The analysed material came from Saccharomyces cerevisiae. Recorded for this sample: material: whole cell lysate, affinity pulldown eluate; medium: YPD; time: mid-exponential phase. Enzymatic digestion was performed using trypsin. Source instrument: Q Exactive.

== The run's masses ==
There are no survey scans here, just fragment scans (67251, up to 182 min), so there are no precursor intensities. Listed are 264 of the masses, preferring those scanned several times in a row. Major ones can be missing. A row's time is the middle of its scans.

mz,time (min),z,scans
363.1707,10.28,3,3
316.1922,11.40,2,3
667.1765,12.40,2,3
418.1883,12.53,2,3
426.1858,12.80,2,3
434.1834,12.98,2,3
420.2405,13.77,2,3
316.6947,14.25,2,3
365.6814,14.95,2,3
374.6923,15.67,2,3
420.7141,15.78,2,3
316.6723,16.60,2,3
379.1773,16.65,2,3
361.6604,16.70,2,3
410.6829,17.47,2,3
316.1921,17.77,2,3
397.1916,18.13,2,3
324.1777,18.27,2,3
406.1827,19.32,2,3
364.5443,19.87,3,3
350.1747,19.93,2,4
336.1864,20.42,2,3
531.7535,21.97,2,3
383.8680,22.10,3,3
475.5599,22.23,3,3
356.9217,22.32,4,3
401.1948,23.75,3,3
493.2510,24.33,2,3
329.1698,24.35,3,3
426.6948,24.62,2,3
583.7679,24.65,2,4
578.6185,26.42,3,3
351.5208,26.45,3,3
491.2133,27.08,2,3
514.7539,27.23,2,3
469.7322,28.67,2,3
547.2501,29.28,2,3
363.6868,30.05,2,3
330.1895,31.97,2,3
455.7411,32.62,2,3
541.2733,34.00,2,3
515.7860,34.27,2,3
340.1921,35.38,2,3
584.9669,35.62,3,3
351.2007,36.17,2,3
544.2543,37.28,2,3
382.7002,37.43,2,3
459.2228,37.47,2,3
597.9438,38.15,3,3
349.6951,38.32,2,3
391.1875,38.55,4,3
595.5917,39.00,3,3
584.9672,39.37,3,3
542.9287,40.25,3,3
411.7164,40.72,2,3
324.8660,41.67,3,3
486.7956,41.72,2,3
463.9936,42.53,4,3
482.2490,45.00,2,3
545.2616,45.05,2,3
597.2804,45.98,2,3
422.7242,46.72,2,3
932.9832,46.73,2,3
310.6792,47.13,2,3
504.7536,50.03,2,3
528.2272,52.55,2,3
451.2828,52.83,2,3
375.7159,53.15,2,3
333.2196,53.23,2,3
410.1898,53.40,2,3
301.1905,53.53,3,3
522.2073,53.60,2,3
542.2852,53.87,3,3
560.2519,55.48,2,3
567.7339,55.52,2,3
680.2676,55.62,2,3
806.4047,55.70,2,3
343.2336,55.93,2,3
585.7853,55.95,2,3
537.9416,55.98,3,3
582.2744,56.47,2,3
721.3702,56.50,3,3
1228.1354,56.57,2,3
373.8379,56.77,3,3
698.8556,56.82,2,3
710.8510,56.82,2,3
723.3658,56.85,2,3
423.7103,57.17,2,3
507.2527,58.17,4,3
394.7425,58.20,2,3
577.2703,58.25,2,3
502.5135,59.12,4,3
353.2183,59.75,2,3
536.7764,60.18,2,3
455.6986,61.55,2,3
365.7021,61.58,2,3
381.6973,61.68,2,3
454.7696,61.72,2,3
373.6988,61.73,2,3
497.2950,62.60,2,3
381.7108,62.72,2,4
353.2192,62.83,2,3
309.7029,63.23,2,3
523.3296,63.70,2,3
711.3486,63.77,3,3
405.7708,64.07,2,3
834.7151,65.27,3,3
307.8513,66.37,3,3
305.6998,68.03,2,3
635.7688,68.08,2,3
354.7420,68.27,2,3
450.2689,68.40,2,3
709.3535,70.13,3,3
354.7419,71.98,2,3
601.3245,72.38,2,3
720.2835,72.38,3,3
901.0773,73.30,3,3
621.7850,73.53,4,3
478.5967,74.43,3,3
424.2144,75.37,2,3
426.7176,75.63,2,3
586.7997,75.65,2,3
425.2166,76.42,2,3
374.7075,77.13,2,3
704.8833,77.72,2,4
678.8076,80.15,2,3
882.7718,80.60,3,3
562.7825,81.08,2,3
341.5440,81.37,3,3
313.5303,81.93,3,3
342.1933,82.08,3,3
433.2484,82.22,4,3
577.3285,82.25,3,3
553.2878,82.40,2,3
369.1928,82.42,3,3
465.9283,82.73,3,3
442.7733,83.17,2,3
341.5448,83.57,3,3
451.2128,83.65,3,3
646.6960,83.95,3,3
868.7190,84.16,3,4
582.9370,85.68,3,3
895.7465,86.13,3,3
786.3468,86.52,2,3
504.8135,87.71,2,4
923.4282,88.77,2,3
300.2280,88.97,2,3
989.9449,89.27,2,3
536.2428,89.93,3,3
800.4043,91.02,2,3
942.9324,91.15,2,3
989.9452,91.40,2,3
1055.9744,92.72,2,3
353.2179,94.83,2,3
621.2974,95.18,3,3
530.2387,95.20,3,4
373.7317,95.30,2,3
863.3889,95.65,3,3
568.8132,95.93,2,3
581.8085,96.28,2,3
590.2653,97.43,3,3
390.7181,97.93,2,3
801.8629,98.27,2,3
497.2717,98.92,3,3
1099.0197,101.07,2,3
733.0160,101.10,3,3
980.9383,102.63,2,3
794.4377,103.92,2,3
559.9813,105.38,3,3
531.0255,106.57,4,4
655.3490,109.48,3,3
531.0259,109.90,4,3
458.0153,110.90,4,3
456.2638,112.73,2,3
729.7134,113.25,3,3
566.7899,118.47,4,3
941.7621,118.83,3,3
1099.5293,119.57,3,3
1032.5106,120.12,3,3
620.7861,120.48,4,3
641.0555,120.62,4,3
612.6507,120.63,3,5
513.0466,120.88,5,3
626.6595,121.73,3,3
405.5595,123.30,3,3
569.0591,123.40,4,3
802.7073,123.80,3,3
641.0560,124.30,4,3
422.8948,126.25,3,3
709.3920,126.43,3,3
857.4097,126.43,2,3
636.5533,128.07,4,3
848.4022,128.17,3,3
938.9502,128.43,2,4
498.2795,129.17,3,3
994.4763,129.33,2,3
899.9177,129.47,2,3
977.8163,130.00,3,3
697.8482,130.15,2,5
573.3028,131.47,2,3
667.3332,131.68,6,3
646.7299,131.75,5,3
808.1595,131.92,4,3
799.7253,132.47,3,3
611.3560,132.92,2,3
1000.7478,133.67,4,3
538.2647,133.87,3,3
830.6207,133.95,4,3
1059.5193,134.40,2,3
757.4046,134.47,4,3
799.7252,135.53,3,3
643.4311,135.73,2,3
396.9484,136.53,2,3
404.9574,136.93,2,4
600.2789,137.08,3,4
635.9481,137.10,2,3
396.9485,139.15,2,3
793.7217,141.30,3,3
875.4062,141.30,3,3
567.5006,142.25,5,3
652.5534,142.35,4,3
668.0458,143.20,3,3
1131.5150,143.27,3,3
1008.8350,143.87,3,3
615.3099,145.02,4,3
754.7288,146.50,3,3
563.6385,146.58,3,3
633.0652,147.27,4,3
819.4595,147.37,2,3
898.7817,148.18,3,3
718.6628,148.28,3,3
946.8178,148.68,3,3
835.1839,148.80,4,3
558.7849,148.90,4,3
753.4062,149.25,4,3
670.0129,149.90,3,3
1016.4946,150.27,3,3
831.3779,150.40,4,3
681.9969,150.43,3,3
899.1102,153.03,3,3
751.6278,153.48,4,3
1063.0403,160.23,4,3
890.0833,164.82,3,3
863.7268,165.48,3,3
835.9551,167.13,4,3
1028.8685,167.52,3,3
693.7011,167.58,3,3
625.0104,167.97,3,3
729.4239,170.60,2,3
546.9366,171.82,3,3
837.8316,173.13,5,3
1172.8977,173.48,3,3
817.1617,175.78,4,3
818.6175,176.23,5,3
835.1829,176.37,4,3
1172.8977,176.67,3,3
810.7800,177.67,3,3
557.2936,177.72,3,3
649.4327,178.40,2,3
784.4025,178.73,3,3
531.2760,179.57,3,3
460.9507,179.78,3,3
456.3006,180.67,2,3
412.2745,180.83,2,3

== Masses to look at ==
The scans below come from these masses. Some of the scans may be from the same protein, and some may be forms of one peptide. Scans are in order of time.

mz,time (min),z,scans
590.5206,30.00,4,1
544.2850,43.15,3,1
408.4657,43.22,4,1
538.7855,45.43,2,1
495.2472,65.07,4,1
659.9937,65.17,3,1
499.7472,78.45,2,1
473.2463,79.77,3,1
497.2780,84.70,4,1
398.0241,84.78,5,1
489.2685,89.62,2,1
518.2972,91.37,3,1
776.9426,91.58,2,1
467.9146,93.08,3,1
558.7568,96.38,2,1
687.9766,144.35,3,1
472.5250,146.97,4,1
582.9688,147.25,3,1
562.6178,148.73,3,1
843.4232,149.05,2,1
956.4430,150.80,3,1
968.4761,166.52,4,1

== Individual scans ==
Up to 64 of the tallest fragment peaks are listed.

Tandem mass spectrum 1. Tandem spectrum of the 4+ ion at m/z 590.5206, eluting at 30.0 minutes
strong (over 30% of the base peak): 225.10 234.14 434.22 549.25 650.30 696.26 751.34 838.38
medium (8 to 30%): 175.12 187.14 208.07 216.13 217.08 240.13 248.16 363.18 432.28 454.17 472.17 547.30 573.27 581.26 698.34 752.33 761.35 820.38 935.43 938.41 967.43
Interpreted peaks:
b2: 225.10
y6: 650.30
y8: 838.38
y5: 549.25
y2: 234.14
y7: 751.34
y4: 434.22
b6: 696.26
b4: 454.17
b13++: 761.35
b10-NH3++: 581.26
internal ES: 217.08
b13-H2O++: 752.33
y2-H2O: 216.13
internal NDNQ: 472.17
y3: 363.18
Best candidate: SHNDNQKPKEDVESTTDAESK (99%)
Source protein: Large ribosomal subunit protein uL10m (MRPL11, P36521)

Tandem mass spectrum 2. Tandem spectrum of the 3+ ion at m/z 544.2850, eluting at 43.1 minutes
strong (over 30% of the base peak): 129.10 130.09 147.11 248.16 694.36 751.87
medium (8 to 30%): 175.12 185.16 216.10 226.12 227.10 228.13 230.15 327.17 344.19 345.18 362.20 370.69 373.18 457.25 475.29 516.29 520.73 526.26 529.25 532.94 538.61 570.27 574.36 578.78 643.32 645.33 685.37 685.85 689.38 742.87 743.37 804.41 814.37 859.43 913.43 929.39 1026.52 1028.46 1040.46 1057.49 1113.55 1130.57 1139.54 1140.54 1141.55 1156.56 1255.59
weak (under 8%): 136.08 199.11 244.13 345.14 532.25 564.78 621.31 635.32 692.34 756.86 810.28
Interpreted peaks:
y1-H2O: 129.10
y13++: 751.87
y12++: 694.36
y1: 147.11
y2: 248.16
y1-NH3: 130.09
precursor-NH3+++: 538.61
b9++: 529.25
y3: 362.20
b9-NH3++: 520.73
y13-NH3++: 743.37
b10++: 578.78
y4: 475.29
y5: 574.36
y2-H2O: 230.15
b3: 345.18
b13++: 742.87
b10-NH3++: 570.27
b9-NH3: 1040.46
b10-NH3 isotope: 1140.54
y6: 689.38
b10-NH3: 1139.54
internal NT: 216.10
b2-H2O: 226.12
y10: 1130.57
internal LN: 228.13
b10: 1156.56
internal DTR: 373.18
y7: 804.41
y3-H2O: 344.19
b3-H2O: 327.17
y10-NH3: 1113.55
b2-NH3: 227.10
b9: 1057.49
y12-NH3++: 685.85
b12++: 692.34
b2: 244.13
b11++: 635.32
Best candidate: KDTRPQTDDVLNTK (99%)
Source protein: ATP-dependent RNA helicase DHH1 (DHH1, P39517)
Likely interfering peptide: TQDVLGENGR (2+), giving y1 175.12, b3 345.14, y5 532.25, y6 645.33, y8 859.43

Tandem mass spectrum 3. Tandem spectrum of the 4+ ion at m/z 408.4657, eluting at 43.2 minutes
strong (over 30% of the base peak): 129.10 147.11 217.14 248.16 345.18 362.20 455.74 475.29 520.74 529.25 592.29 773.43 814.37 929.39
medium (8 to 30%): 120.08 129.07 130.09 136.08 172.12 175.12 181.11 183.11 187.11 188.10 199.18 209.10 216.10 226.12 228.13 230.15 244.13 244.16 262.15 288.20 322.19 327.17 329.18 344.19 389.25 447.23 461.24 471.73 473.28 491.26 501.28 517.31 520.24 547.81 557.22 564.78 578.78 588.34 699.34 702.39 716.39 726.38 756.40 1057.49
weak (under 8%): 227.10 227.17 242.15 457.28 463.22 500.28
The same neutral mass as scan 2, in a different charge state and at about the same time. Recurring here: that scan's b3, b9, b9++, b10++, y1, y2, y3 and y4.
Interpreted peaks:
b9++: 529.25
y4: 475.29
y1-H2O: 129.10
y3: 362.20
y2: 248.16
y1: 147.11
b3: 345.18
b9-NH3++: 520.74
y1-NH3: 130.09
b9: 1057.49
b2-H2O: 226.12
b8++: 471.73
y2-H2O: 230.15
internal LN: 228.13
b9-H2O++: 520.24
internal NT-CO: 188.10
b4: 501.28
b3-H2O: 327.17
internal NT: 216.10
b2: 244.13
y3-H2O: 344.19
b10++: 578.78
internal PQTDD: 557.22
a4: 473.28
internal LNT: 329.18
b6: 726.38
b8-NH3++: 463.22
y4-H2O: 457.28
b2-NH3: 227.10
Best candidate: KDTRPQTDDVLNTK (99%)
Source protein: ATP-dependent RNA helicase DHH1 (DHH1, P39517)

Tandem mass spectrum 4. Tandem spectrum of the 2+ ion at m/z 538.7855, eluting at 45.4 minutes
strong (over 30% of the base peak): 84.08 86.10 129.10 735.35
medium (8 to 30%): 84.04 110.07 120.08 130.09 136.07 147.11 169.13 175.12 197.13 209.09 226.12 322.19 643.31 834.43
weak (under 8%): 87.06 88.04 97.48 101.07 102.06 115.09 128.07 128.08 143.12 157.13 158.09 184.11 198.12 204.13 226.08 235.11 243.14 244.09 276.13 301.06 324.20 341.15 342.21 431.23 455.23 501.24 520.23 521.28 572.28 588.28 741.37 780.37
Interpreted peaks:
imm(K-NH3): 84.08
y5: 735.35
y6: 834.43
imm(H): 110.07
imm(F): 120.08
y1: 175.12
b2-NH3: 226.12
imm(E-H2O): 84.04
y2: 322.19
imm(E): 102.06
a1: 87.06
y4: 588.28
b3: 342.21
b2: 243.14
y1-NH3: 158.09
b3-H2O: 324.20
Best candidate: NKVFHEFR (95%)
Source protein: ATP-dependent RNA helicase DHH1 (DHH1, P39517)

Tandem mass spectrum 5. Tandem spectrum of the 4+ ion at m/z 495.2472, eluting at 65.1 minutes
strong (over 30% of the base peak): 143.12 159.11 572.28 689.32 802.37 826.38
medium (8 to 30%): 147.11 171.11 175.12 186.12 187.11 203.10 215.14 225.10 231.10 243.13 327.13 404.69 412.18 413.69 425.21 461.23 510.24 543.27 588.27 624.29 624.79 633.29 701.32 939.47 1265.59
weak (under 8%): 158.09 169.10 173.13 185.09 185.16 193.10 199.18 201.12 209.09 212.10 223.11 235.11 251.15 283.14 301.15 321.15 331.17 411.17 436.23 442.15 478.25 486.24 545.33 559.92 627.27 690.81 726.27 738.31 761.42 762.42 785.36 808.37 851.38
Interpreted peaks:
a2: 143.12
y5: 689.32
y6: 826.38
y1: 175.12
b2: 171.11
y10++: 633.29
y4: 588.27
y3: 425.21
internal DPN: 327.13
y6++: 413.69
y10: 1265.59
y6-H2O++: 404.69
y7: 939.47
y7-H2O++: 461.23
y10-NH3++: 624.79
y10-H2O++: 624.29
internal GKD: 301.15
internal DPND: 442.15
y1-NH3: 158.09
y11++: 690.81
y6-H2O: 808.37
y2-NH3: 321.15
Best candidate: AVIEGKDPNDIHTYSYR (99%)
Source protein: Peptidyl-prolyl cis-trans isomerase CPR4 (CPR4, P25334)

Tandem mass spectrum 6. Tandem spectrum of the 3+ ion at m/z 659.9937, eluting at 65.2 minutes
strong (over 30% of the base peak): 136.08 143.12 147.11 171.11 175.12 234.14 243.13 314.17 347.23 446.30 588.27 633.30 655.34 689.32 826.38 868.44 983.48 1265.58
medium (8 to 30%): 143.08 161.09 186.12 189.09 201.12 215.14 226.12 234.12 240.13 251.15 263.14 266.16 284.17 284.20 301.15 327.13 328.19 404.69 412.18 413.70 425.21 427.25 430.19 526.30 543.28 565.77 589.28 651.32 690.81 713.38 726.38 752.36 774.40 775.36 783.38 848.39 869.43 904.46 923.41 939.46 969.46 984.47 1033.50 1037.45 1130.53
The same neutral mass as scan 5, at another charge and at about the same time. Recurring here: that scan's y4, y5, y6, y6++, y7, y10, y10++ and y11++.
Interpreted peaks:
a2: 143.12
y6: 826.38
y5: 689.32
y10: 1265.58
b2: 171.11
y1: 175.12
y10++: 633.30
imm(Y): 136.08
y4: 588.27
internal IE: 243.13
b3: 284.20
y7: 939.46
y13++: 783.38
internal IH: 251.15
b7: 713.38
internal GKD: 301.15
y6++: 413.70
y11++: 690.81
internal DPN: 327.13
internal IE-CO: 215.14
y8-NH3: 1037.45
internal EGKD: 430.19
y3: 425.21
internal GK: 186.12
y6-H2O++: 404.69
Best candidate: AVIEGKDPNDIHTYSYR (99%)
Source protein: Peptidyl-prolyl cis-trans isomerase CPR4 (CPR4, P25334)

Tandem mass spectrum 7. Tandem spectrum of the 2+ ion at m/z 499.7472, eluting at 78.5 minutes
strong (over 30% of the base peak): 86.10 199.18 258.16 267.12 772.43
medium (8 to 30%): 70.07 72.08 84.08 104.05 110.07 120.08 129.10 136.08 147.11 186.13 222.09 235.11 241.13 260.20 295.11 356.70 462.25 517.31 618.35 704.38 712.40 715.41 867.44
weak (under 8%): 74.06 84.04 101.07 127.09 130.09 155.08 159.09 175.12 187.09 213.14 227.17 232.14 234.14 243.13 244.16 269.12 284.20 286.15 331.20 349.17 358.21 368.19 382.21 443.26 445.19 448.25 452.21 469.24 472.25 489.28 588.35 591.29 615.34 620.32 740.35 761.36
Interpreted peaks:
imm(L/I): 86.10
a2: 267.12
imm(M): 104.05
y6: 704.38
imm(Y): 136.08
y1-H2O: 129.10
y1: 147.11
imm(K-NH3): 84.08
y2: 260.20
y7: 867.44
b2: 295.11
y4: 462.25
internal LESD: 445.19
imm(E-H2O): 84.04
y5: 591.29
y1-NH3: 130.09
Best candidate: MYLESDLK (99%)
Source protein: Post-transcriptional regulator MKT1 (MKT1, P40850)

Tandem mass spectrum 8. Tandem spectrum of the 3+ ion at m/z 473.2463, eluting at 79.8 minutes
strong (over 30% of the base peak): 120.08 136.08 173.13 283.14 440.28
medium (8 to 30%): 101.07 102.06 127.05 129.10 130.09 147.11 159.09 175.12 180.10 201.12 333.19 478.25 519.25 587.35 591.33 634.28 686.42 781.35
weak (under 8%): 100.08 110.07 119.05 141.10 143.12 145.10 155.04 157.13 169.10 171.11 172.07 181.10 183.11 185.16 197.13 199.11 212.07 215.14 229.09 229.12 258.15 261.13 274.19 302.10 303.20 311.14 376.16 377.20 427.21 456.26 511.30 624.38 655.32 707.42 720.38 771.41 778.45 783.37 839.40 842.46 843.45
Interpreted peaks:
a2: 173.13
imm(F): 120.08
y1-H2O: 129.10
y1: 147.11
b2: 201.12
y1-NH3: 130.09
imm(H): 110.07
y8: 842.46
b2-H2O: 183.11
y6: 624.38
internal NNF: 376.16
y3: 303.20
y5: 511.30
y7-CH4SO: 707.42
y7: 771.41
Best candidate: TVNNFAM[Oxidation]LAHGVK (99%)
Source protein: Peptidyl-prolyl cis-trans isomerase CPR4 (CPR4, P25334)

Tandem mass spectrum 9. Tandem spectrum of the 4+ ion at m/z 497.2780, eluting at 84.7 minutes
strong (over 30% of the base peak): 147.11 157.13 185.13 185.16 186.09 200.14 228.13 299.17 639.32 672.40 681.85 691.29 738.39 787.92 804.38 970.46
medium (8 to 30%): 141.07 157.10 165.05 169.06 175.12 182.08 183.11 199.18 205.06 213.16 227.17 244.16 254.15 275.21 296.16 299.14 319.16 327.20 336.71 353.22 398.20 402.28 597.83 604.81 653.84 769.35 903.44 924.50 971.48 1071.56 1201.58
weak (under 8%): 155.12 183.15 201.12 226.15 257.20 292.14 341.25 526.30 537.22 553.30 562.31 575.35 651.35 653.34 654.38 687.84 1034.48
Interpreted peaks:
y6: 672.40
b3: 299.17
a2: 157.13
y13++: 738.39
b2: 185.13
y1: 147.11
y12++: 681.85
y14++: 787.92
y2: 275.21
y8: 924.50
internal NLV: 327.20
y10++: 604.81
y6++: 336.71
y9: 1071.56
internal PSN: 299.14
internal PSNV: 398.20
y5: 575.35
y2-H2O: 257.20
y6-H2O: 654.38
y11++: 653.34
internal GPH: 292.14
internal PSNVK: 526.30
Best candidate: LANLVIGPHFHDPSNVKK (99%)
Source protein: tRNA acetyltransferase TAN1 (TAN1, P53072)

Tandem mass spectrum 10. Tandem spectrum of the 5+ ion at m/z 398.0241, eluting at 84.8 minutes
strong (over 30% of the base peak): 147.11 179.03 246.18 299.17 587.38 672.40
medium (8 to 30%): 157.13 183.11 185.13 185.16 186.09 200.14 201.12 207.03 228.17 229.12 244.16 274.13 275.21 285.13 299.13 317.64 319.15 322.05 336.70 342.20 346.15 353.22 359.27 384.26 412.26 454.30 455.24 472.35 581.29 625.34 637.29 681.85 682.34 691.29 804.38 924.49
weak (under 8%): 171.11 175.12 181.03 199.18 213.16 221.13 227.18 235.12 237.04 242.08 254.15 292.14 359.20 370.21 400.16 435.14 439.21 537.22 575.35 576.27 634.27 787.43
Same neutral mass as scan 9, in a different charge state and at about the same time. The peaks in common include that scan's b3, y1, y2, y5, y6, y6++, y8 and y12++.
Interpreted peaks:
b3: 299.17
y1: 147.11
y6: 672.40
b2: 185.13
a4: 384.26
b4: 412.26
y6++: 336.70
y12++: 681.85
a2: 157.13
y2: 275.21
y8: 924.49
internal PSN: 299.13
y5: 575.35
internal GPH: 292.14
internal HFHD: 537.22
y7: 787.43
internal PHFHD: 634.27
internal FHD: 400.16
internal GPHF: 439.21
Best candidate: LANLVIGPHFHDPSNVKK (99%)
Source protein: tRNA acetyltransferase TAN1 (TAN1, P53072)

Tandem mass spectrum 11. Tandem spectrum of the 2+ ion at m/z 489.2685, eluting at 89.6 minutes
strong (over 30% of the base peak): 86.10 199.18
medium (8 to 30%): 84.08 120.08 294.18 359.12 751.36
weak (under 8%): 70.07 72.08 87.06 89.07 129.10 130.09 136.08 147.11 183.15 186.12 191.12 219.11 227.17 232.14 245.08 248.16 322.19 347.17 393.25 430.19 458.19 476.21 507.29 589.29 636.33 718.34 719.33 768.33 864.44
Interpreted peaks:
imm(L/I): 86.10
a2: 199.18
y6: 751.36
y2: 294.18
internal DEN: 359.12
imm(K-NH3): 84.08
imm(F): 120.08
b2: 227.17
internal DENV: 458.19
y1-H2O: 129.10
y7: 864.44
y1: 147.11
y5: 636.33
internal DE: 245.08
imm(V): 72.08
y3: 393.25
imm(N): 87.06
y1-NH3: 130.09
y4: 507.29
Best candidate: LIDENVFK (99%)
Source protein: Post-transcriptional regulator MKT1 (MKT1, P40850)

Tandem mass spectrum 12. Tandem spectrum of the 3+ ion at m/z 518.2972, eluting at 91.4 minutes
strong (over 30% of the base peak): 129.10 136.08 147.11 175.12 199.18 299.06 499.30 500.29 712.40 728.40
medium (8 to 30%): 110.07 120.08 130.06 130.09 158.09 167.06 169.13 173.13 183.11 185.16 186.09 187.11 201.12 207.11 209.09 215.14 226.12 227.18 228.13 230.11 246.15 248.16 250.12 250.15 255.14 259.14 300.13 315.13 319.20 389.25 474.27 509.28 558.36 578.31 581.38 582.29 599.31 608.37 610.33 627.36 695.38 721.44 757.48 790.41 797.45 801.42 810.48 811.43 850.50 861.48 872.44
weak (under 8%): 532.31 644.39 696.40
Interpreted peaks:
y4: 499.30
y6: 728.40
y1: 175.12
b6: 712.40
b2-NH3: 226.12
b5: 599.31
y5: 627.36
y1-NH3: 158.09
b5-NH3: 582.29
y5-NH3: 610.33
b6-NH3: 695.38
y4++: 250.15
Best candidate: NKEINLLTQPINR (98%)
Source protein: Post-transcriptional regulator MKT1 (MKT1, P40850)

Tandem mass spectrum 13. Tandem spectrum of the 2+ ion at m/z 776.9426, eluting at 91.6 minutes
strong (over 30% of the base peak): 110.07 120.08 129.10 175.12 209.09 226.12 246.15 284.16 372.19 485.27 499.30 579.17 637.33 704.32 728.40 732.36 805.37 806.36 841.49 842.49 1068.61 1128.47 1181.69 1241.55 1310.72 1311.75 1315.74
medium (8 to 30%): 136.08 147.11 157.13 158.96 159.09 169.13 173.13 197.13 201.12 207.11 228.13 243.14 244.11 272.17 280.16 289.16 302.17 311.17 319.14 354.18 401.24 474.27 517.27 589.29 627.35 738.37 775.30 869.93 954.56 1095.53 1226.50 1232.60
The same neutral mass as scan 12, in a different charge state and at about the same time. Shared peaks include that scan's y1, y4, y5 and y6.
Interpreted peaks:
y9: 1068.61
y7: 841.49
y11: 1310.72
y10: 1181.69
y4: 499.30
y6: 728.40
b3: 372.19
b2-NH3: 226.12
y1: 175.12
b4: 485.27
y8: 954.56
b2: 243.14
b3-H2O: 354.18
y5: 627.35
y2: 289.16
Best candidate: NKEINLLTQPINR (99%)
Source protein: Post-transcriptional regulator MKT1 (MKT1, P40850)

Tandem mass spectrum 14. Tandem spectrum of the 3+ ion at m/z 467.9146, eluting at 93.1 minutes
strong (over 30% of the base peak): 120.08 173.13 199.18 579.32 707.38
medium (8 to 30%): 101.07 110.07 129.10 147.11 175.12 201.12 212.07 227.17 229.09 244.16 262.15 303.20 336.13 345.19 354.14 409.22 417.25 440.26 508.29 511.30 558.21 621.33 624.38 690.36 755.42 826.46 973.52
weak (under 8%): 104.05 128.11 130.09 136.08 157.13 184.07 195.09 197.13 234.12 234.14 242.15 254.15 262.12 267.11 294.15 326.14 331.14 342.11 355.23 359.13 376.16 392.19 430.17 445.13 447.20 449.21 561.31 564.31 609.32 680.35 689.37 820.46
Compared with scan 8, this peptide measures about 16.00 Da lighter. Recurring here: scan 8's b2, y1, y3, y5 and y6. Moved by the same mass: that scan's y7 to 755.42, y8 to 826.46.
Interpreted peaks:
a2: 173.13
imm(F): 120.08
y7: 755.42
y8: 826.46
y1-H2O: 129.10
y6: 624.38
y5: 511.30
b2: 201.12
y1: 147.11
y9: 973.52
imm(H): 110.07
y4: 440.26
y3: 303.20
internal NNF: 376.16
y1-NH3: 130.09
imm(M): 104.05
internal NNFA: 447.20
internal HGV: 294.15
Best candidate: TVNNFAMLAHGVK (99%)
Source protein: Peptidyl-prolyl cis-trans isomerase CPR4 (CPR4, P25334)

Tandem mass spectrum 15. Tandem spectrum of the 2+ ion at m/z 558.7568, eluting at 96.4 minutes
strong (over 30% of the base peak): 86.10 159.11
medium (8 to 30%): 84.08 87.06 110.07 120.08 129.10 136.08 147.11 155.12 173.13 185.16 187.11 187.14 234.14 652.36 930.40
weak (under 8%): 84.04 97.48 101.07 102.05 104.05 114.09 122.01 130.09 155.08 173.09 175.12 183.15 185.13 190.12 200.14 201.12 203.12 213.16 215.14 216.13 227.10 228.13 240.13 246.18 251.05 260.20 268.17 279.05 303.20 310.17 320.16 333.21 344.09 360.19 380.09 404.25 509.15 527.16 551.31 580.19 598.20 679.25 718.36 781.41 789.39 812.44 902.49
Interpreted peaks:
a2: 159.11
y1-H2O: 129.10
y8: 930.40
b2: 187.11
imm(K-NH3): 84.08
imm(F): 120.08
y6: 652.36
y2: 234.14
y1: 147.11
imm(E-H2O): 84.04
y1-NH3: 130.09
y4: 404.25
y3: 333.21
y7: 781.41
internal C[Methylthio]ET: 380.09
y5: 551.31
imm(E): 102.05
internal C[Methylthio]E: 279.05
internal C[Methylthio]E-CO: 251.05
internal TFA: 320.16
y2-H2O: 216.13
internal C[Methylthio]ETF: 527.16
Best candidate: SVC[Methylthio]ETFAVSK (99%)
Source protein: Elongator complex protein 3 (ELP3, Q02908)

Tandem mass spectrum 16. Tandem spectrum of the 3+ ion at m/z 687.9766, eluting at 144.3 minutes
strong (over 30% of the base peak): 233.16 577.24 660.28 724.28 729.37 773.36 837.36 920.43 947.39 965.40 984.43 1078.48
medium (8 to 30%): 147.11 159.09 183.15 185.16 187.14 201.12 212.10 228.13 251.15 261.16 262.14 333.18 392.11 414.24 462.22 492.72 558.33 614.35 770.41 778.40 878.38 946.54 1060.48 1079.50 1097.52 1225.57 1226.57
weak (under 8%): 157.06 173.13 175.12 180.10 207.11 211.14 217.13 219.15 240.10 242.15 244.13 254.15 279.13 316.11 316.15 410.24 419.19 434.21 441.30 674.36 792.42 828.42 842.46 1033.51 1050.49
Interpreted peaks:
y6: 724.28
y7: 837.36
y8: 984.43
b9: 965.40
y8-CH4SO: 920.43
b10: 1078.48
y7-CH4SO: 773.36
y5: 577.24
y6-CH4SO: 660.28
internal LF-CO: 233.16
b9-H2O: 947.39
b7: 729.37
y4: 462.22
y2: 262.14
b10-H2O: 1060.48
y9-H2O: 1079.50
b4: 414.24
y3: 333.18
internal LF: 261.16
y1: 147.11
y9: 1097.52
internal LS: 201.12
b11 isotope: 1226.57
y8++: 492.72
b11: 1225.57
b6: 614.35
b8: 878.38
internal M[Oxidation]DE: 392.11
a10: 1050.49
y2-H2O: 244.13
internal DEA: 316.11
b2-NH3: 211.14
internal LS-CO: 173.13
y7++: 419.19
y3-NH3: 316.15
Best candidate: KVADLSDC[Methylthio]SLFIM[Oxidation]DEADK (99%)
Source protein: ATP-dependent RNA helicase DHH1 (DHH1, P39517)

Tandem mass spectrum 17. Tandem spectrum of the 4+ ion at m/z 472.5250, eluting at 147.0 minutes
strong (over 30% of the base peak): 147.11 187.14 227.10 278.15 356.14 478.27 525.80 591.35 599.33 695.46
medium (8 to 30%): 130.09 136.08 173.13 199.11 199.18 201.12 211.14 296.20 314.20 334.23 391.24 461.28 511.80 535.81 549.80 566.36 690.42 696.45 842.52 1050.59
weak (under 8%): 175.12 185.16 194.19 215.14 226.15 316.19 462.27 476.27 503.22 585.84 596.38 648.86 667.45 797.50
Interpreted peaks:
y5: 591.35
y4: 478.27
y2: 278.15
b6: 695.46
internal PE: 227.10
internal PEE: 356.14
b9++: 525.80
y1: 147.11
b10++: 599.33
internal LS: 201.12
y6: 690.42
internal PE-CO: 199.11
internal LS-CO: 173.13
y3: 391.24
b8++: 461.28
internal LSI-H2O: 296.20
b9: 1050.59
internal PI: 211.14
internal LSI: 314.20
y1-NH3: 130.09
b11++: 648.86
b5: 596.38
internal KP: 226.15
Best candidate: TRKPIVPEEFVLSIMK (99%)
Source protein: tRNA acetyltransferase TAN1 (TAN1, P53072)

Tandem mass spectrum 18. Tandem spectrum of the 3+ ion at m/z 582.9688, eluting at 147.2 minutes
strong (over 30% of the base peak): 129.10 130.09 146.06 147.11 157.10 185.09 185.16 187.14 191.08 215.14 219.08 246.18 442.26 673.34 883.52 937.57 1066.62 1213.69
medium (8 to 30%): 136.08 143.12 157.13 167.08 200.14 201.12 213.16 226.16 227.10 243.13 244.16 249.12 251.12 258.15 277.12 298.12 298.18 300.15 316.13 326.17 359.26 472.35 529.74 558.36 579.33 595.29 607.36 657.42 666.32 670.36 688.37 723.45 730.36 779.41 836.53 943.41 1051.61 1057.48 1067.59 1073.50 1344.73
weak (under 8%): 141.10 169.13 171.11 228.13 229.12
Interpreted peaks:
a2: 191.08
y1: 147.11
y1-H2O: 129.10
b2: 219.08
y2: 246.18
y8: 937.57
y10: 1213.69
y9: 1066.62
y1-NH3: 130.09
y6: 723.45
b3-H2O: 298.12
b3: 316.13
y4: 472.35
y11: 1344.73
y10++: 607.36
y7: 836.53
y3: 359.26
Best candidate: MSPSMFETINHLIVK (99%)
Source protein: Post-transcriptional regulator MKT1 (MKT1, P40850)

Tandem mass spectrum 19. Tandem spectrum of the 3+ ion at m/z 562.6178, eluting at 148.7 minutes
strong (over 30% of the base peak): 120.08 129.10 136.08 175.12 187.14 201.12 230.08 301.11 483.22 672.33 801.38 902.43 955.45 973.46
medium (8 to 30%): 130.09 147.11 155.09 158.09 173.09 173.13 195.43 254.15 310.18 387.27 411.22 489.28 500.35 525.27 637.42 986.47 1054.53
Interpreted peaks:
imm(F): 120.08
b3: 301.11
imm(Y): 136.08
b5-H2O: 483.22
y8: 973.46
internal LS: 201.12
y6: 801.38
y1-H2O: 129.10
y5: 672.33
y8-H2O: 955.45
b2: 230.08
y7: 902.43
y1: 147.11
y2: 310.18
y4: 525.27
y3: 411.22
y1-NH3: 130.09
internal LS-CO: 173.13
y9-H2O: 1054.53
internal AT: 173.09
Best candidate: NDALSLVATEFNTYK (99%)
Source protein: Post-transcriptional regulator MKT1 (MKT1, P40850)

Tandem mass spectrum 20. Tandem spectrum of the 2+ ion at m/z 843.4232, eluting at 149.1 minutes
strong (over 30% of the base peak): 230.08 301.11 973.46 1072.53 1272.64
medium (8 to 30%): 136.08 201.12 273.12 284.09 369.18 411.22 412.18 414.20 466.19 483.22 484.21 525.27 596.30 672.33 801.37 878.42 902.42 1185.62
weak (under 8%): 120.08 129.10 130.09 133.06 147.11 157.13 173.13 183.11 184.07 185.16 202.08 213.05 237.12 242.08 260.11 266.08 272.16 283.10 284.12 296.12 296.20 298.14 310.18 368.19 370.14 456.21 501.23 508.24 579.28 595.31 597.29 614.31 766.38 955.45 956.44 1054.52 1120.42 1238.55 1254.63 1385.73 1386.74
Same neutral mass as scan 19, in a different charge state and at about the same time. The peaks in common include scan 19's y1, y2, y3, y4, y5, y6, y7 and y8.
Interpreted peaks:
b3: 301.11
b2: 230.08
y8: 973.46
y11: 1272.64
y9: 1072.53
b5-H2O: 483.22
y7: 902.42
y5: 672.33
y10: 1185.62
imm(Y): 136.08
y4: 525.27
b4: 414.20
y6: 801.37
b3-NH3: 284.09
b6-H2O: 596.30
a3: 273.12
b5-NH3: 484.21
y3: 411.22
internal LS: 201.12
y12 isotope: 1386.74
y12: 1385.73
y1-H2O: 129.10
imm(F): 120.08
y2: 310.18
y1: 147.11
y11-H2O: 1254.63
internal ALS: 272.16
b6: 614.31
b5: 501.23
a2: 202.08
b2-NH3: 213.05
y4-NH3: 508.24
b3-H2O: 283.10
y8-NH3: 956.44
y9-H2O: 1054.52
y8-H2O: 955.45
internal LS-H2O: 183.11
internal LS-CO: 173.13
y1-NH3: 130.09
Best candidate: NDALSLVATEFNTYK (99%)
Source protein: Post-transcriptional regulator MKT1 (MKT1, P40850)

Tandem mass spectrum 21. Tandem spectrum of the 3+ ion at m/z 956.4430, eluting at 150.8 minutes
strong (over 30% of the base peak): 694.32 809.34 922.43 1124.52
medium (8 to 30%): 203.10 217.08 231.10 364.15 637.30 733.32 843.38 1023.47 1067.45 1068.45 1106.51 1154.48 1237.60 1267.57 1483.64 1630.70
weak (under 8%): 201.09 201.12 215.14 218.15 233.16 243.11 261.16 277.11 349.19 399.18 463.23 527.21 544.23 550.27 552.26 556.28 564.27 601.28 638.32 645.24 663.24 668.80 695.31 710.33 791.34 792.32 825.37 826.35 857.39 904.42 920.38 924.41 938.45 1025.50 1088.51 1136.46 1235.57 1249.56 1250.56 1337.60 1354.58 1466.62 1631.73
Interpreted peaks:
y8: 809.34
y11: 1124.52
y9: 922.43
y7: 694.32
y10: 1023.47
a2: 203.10
b2: 231.10
b11: 1267.57
b13: 1483.64
y12: 1237.60
b13-H2O++: 733.32
internal EFS: 364.15
internal SE: 217.08
b9 isotope: 1068.45
b14: 1630.70
b9: 1067.45
b10: 1154.48
y11-H2O: 1106.51
y6: 637.30
y8-NH3: 792.32
b7: 791.34
b11-H2O isotope: 1250.56
internal IT: 215.14
b8: 920.38
internal FI-CO: 233.16
b10-H2O: 1136.46
b12-H2O++: 668.80
b13-NH3: 1466.62
y9-H2O: 904.42
b11-H2O: 1249.56
b12: 1354.58
b6-H2O: 645.24
y2: 218.15
b6: 663.24
y5: 550.27
internal FI: 261.16
y4: 463.23
y3: 349.19
y2-NH3: 201.12
Best candidate: TETSDEKEFSISEFITTIN[Deamidated]GSSNMAK (98%)
Source protein: Post-transcriptional regulator MKT1 (MKT1, P40850)

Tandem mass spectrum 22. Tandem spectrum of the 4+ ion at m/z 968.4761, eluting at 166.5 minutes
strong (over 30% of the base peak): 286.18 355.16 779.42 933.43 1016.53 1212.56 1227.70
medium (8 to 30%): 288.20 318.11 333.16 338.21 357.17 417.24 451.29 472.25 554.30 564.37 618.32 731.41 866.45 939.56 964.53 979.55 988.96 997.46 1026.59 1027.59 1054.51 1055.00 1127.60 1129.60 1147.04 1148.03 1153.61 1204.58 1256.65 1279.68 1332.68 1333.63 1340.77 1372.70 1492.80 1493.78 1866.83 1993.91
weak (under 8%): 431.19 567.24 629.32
Interpreted peaks:
y6: 779.42
b3: 286.18
y15++: 933.43
y20++: 1212.56
y16-NH3++: 988.96
b7: 731.41
internal FGQ: 333.16
y8: 964.53
b6: 618.32
internal MDA: 318.11
y10: 1256.65
y16++: 997.46
y19++: 1147.04
y4: 554.30
y2: 288.20
b13: 1332.68
y9: 1127.60
internal LDQ: 357.17
y16: 1993.91
y3: 417.24
b5-H2O: 472.25
Best candidate: SVVFGQITSGLDQLMDAIQYTETDEYGKPQHELR as its M+2 isotope (90%)
Source protein: Peptidyl-prolyl cis-trans isomerase CPR4 (CPR4, P25334)

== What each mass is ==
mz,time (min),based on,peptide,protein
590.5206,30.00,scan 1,SHNDNQKPKEDVESTTDAESK,MRPL11
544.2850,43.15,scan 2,KDTRPQTDDVLNTK,DHH1
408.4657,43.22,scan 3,KDTRPQTDDVLNTK,DHH1
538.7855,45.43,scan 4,NKVFHEFR,DHH1
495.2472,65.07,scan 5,AVIEGKDPNDIHTYSYR,CPR4
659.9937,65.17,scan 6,AVIEGKDPNDIHTYSYR,CPR4
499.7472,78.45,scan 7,MYLESDLK,MKT1
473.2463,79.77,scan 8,TVNNFAM[Oxidation]LAHGVK,CPR4
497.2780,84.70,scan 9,LANLVIGPHFHDPSNVKK,TAN1
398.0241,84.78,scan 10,LANLVIGPHFHDPSNVKK,TAN1
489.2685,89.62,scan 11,LIDENVFK,MKT1
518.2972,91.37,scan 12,NKEINLLTQPINR,MKT1
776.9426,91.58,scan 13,NKEINLLTQPINR,MKT1
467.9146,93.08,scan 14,TVNNFAMLAHGVK,CPR4
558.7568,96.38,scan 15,SVC[Methylthio]ETFAVSK,ELP3
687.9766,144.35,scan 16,KVADLSDC[Methylthio]SLFIM[Oxidation]DEADK,DHH1
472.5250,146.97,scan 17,TRKPIVPEEFVLSIMK,TAN1
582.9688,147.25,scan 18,MSPSMFETINHLIVK,MKT1
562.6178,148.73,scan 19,NDALSLVATEFNTYK,MKT1
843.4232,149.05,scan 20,NDALSLVATEFNTYK,MKT1
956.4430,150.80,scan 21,TETSDEKEFSISEFITTIN[Deamidated]GSSNMAK,MKT1
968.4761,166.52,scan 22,SVVFGQITSGLDQLMDAIQYTETDEYGKPQHELR as its M+2 isotope,CPR4

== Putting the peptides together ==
- Scans 2, 3, 4 and 16: 3 peptides of ATP-dependent RNA helicase DHH1 (DHH1, P39517). These scans cover residues 31-44, 182-199 and 323-330 of its 506 residues.
- Scans 5, 6, 8, 14 and 22: 3 peptides of Peptidyl-prolyl cis-trans isomerase CPR4 (CPR4, P25334). These scans cover residues 80-109 and 186-219 of its 318 residues.
- Scans 7, 11, 12, 13, 18, 19, 20 and 21: 6 peptides of Post-transcriptional regulator MKT1 (MKT1, P40850). These scans cover residues 61-68, 465-477, 502-542, 763-777 and 808-815 of its 830 residues.
- Scans 9, 10 and 17: 2 peptides of tRNA acetyltransferase TAN1 (TAN1, P53072). These scans cover residues 128-143 and 178-195 of its 289 residues.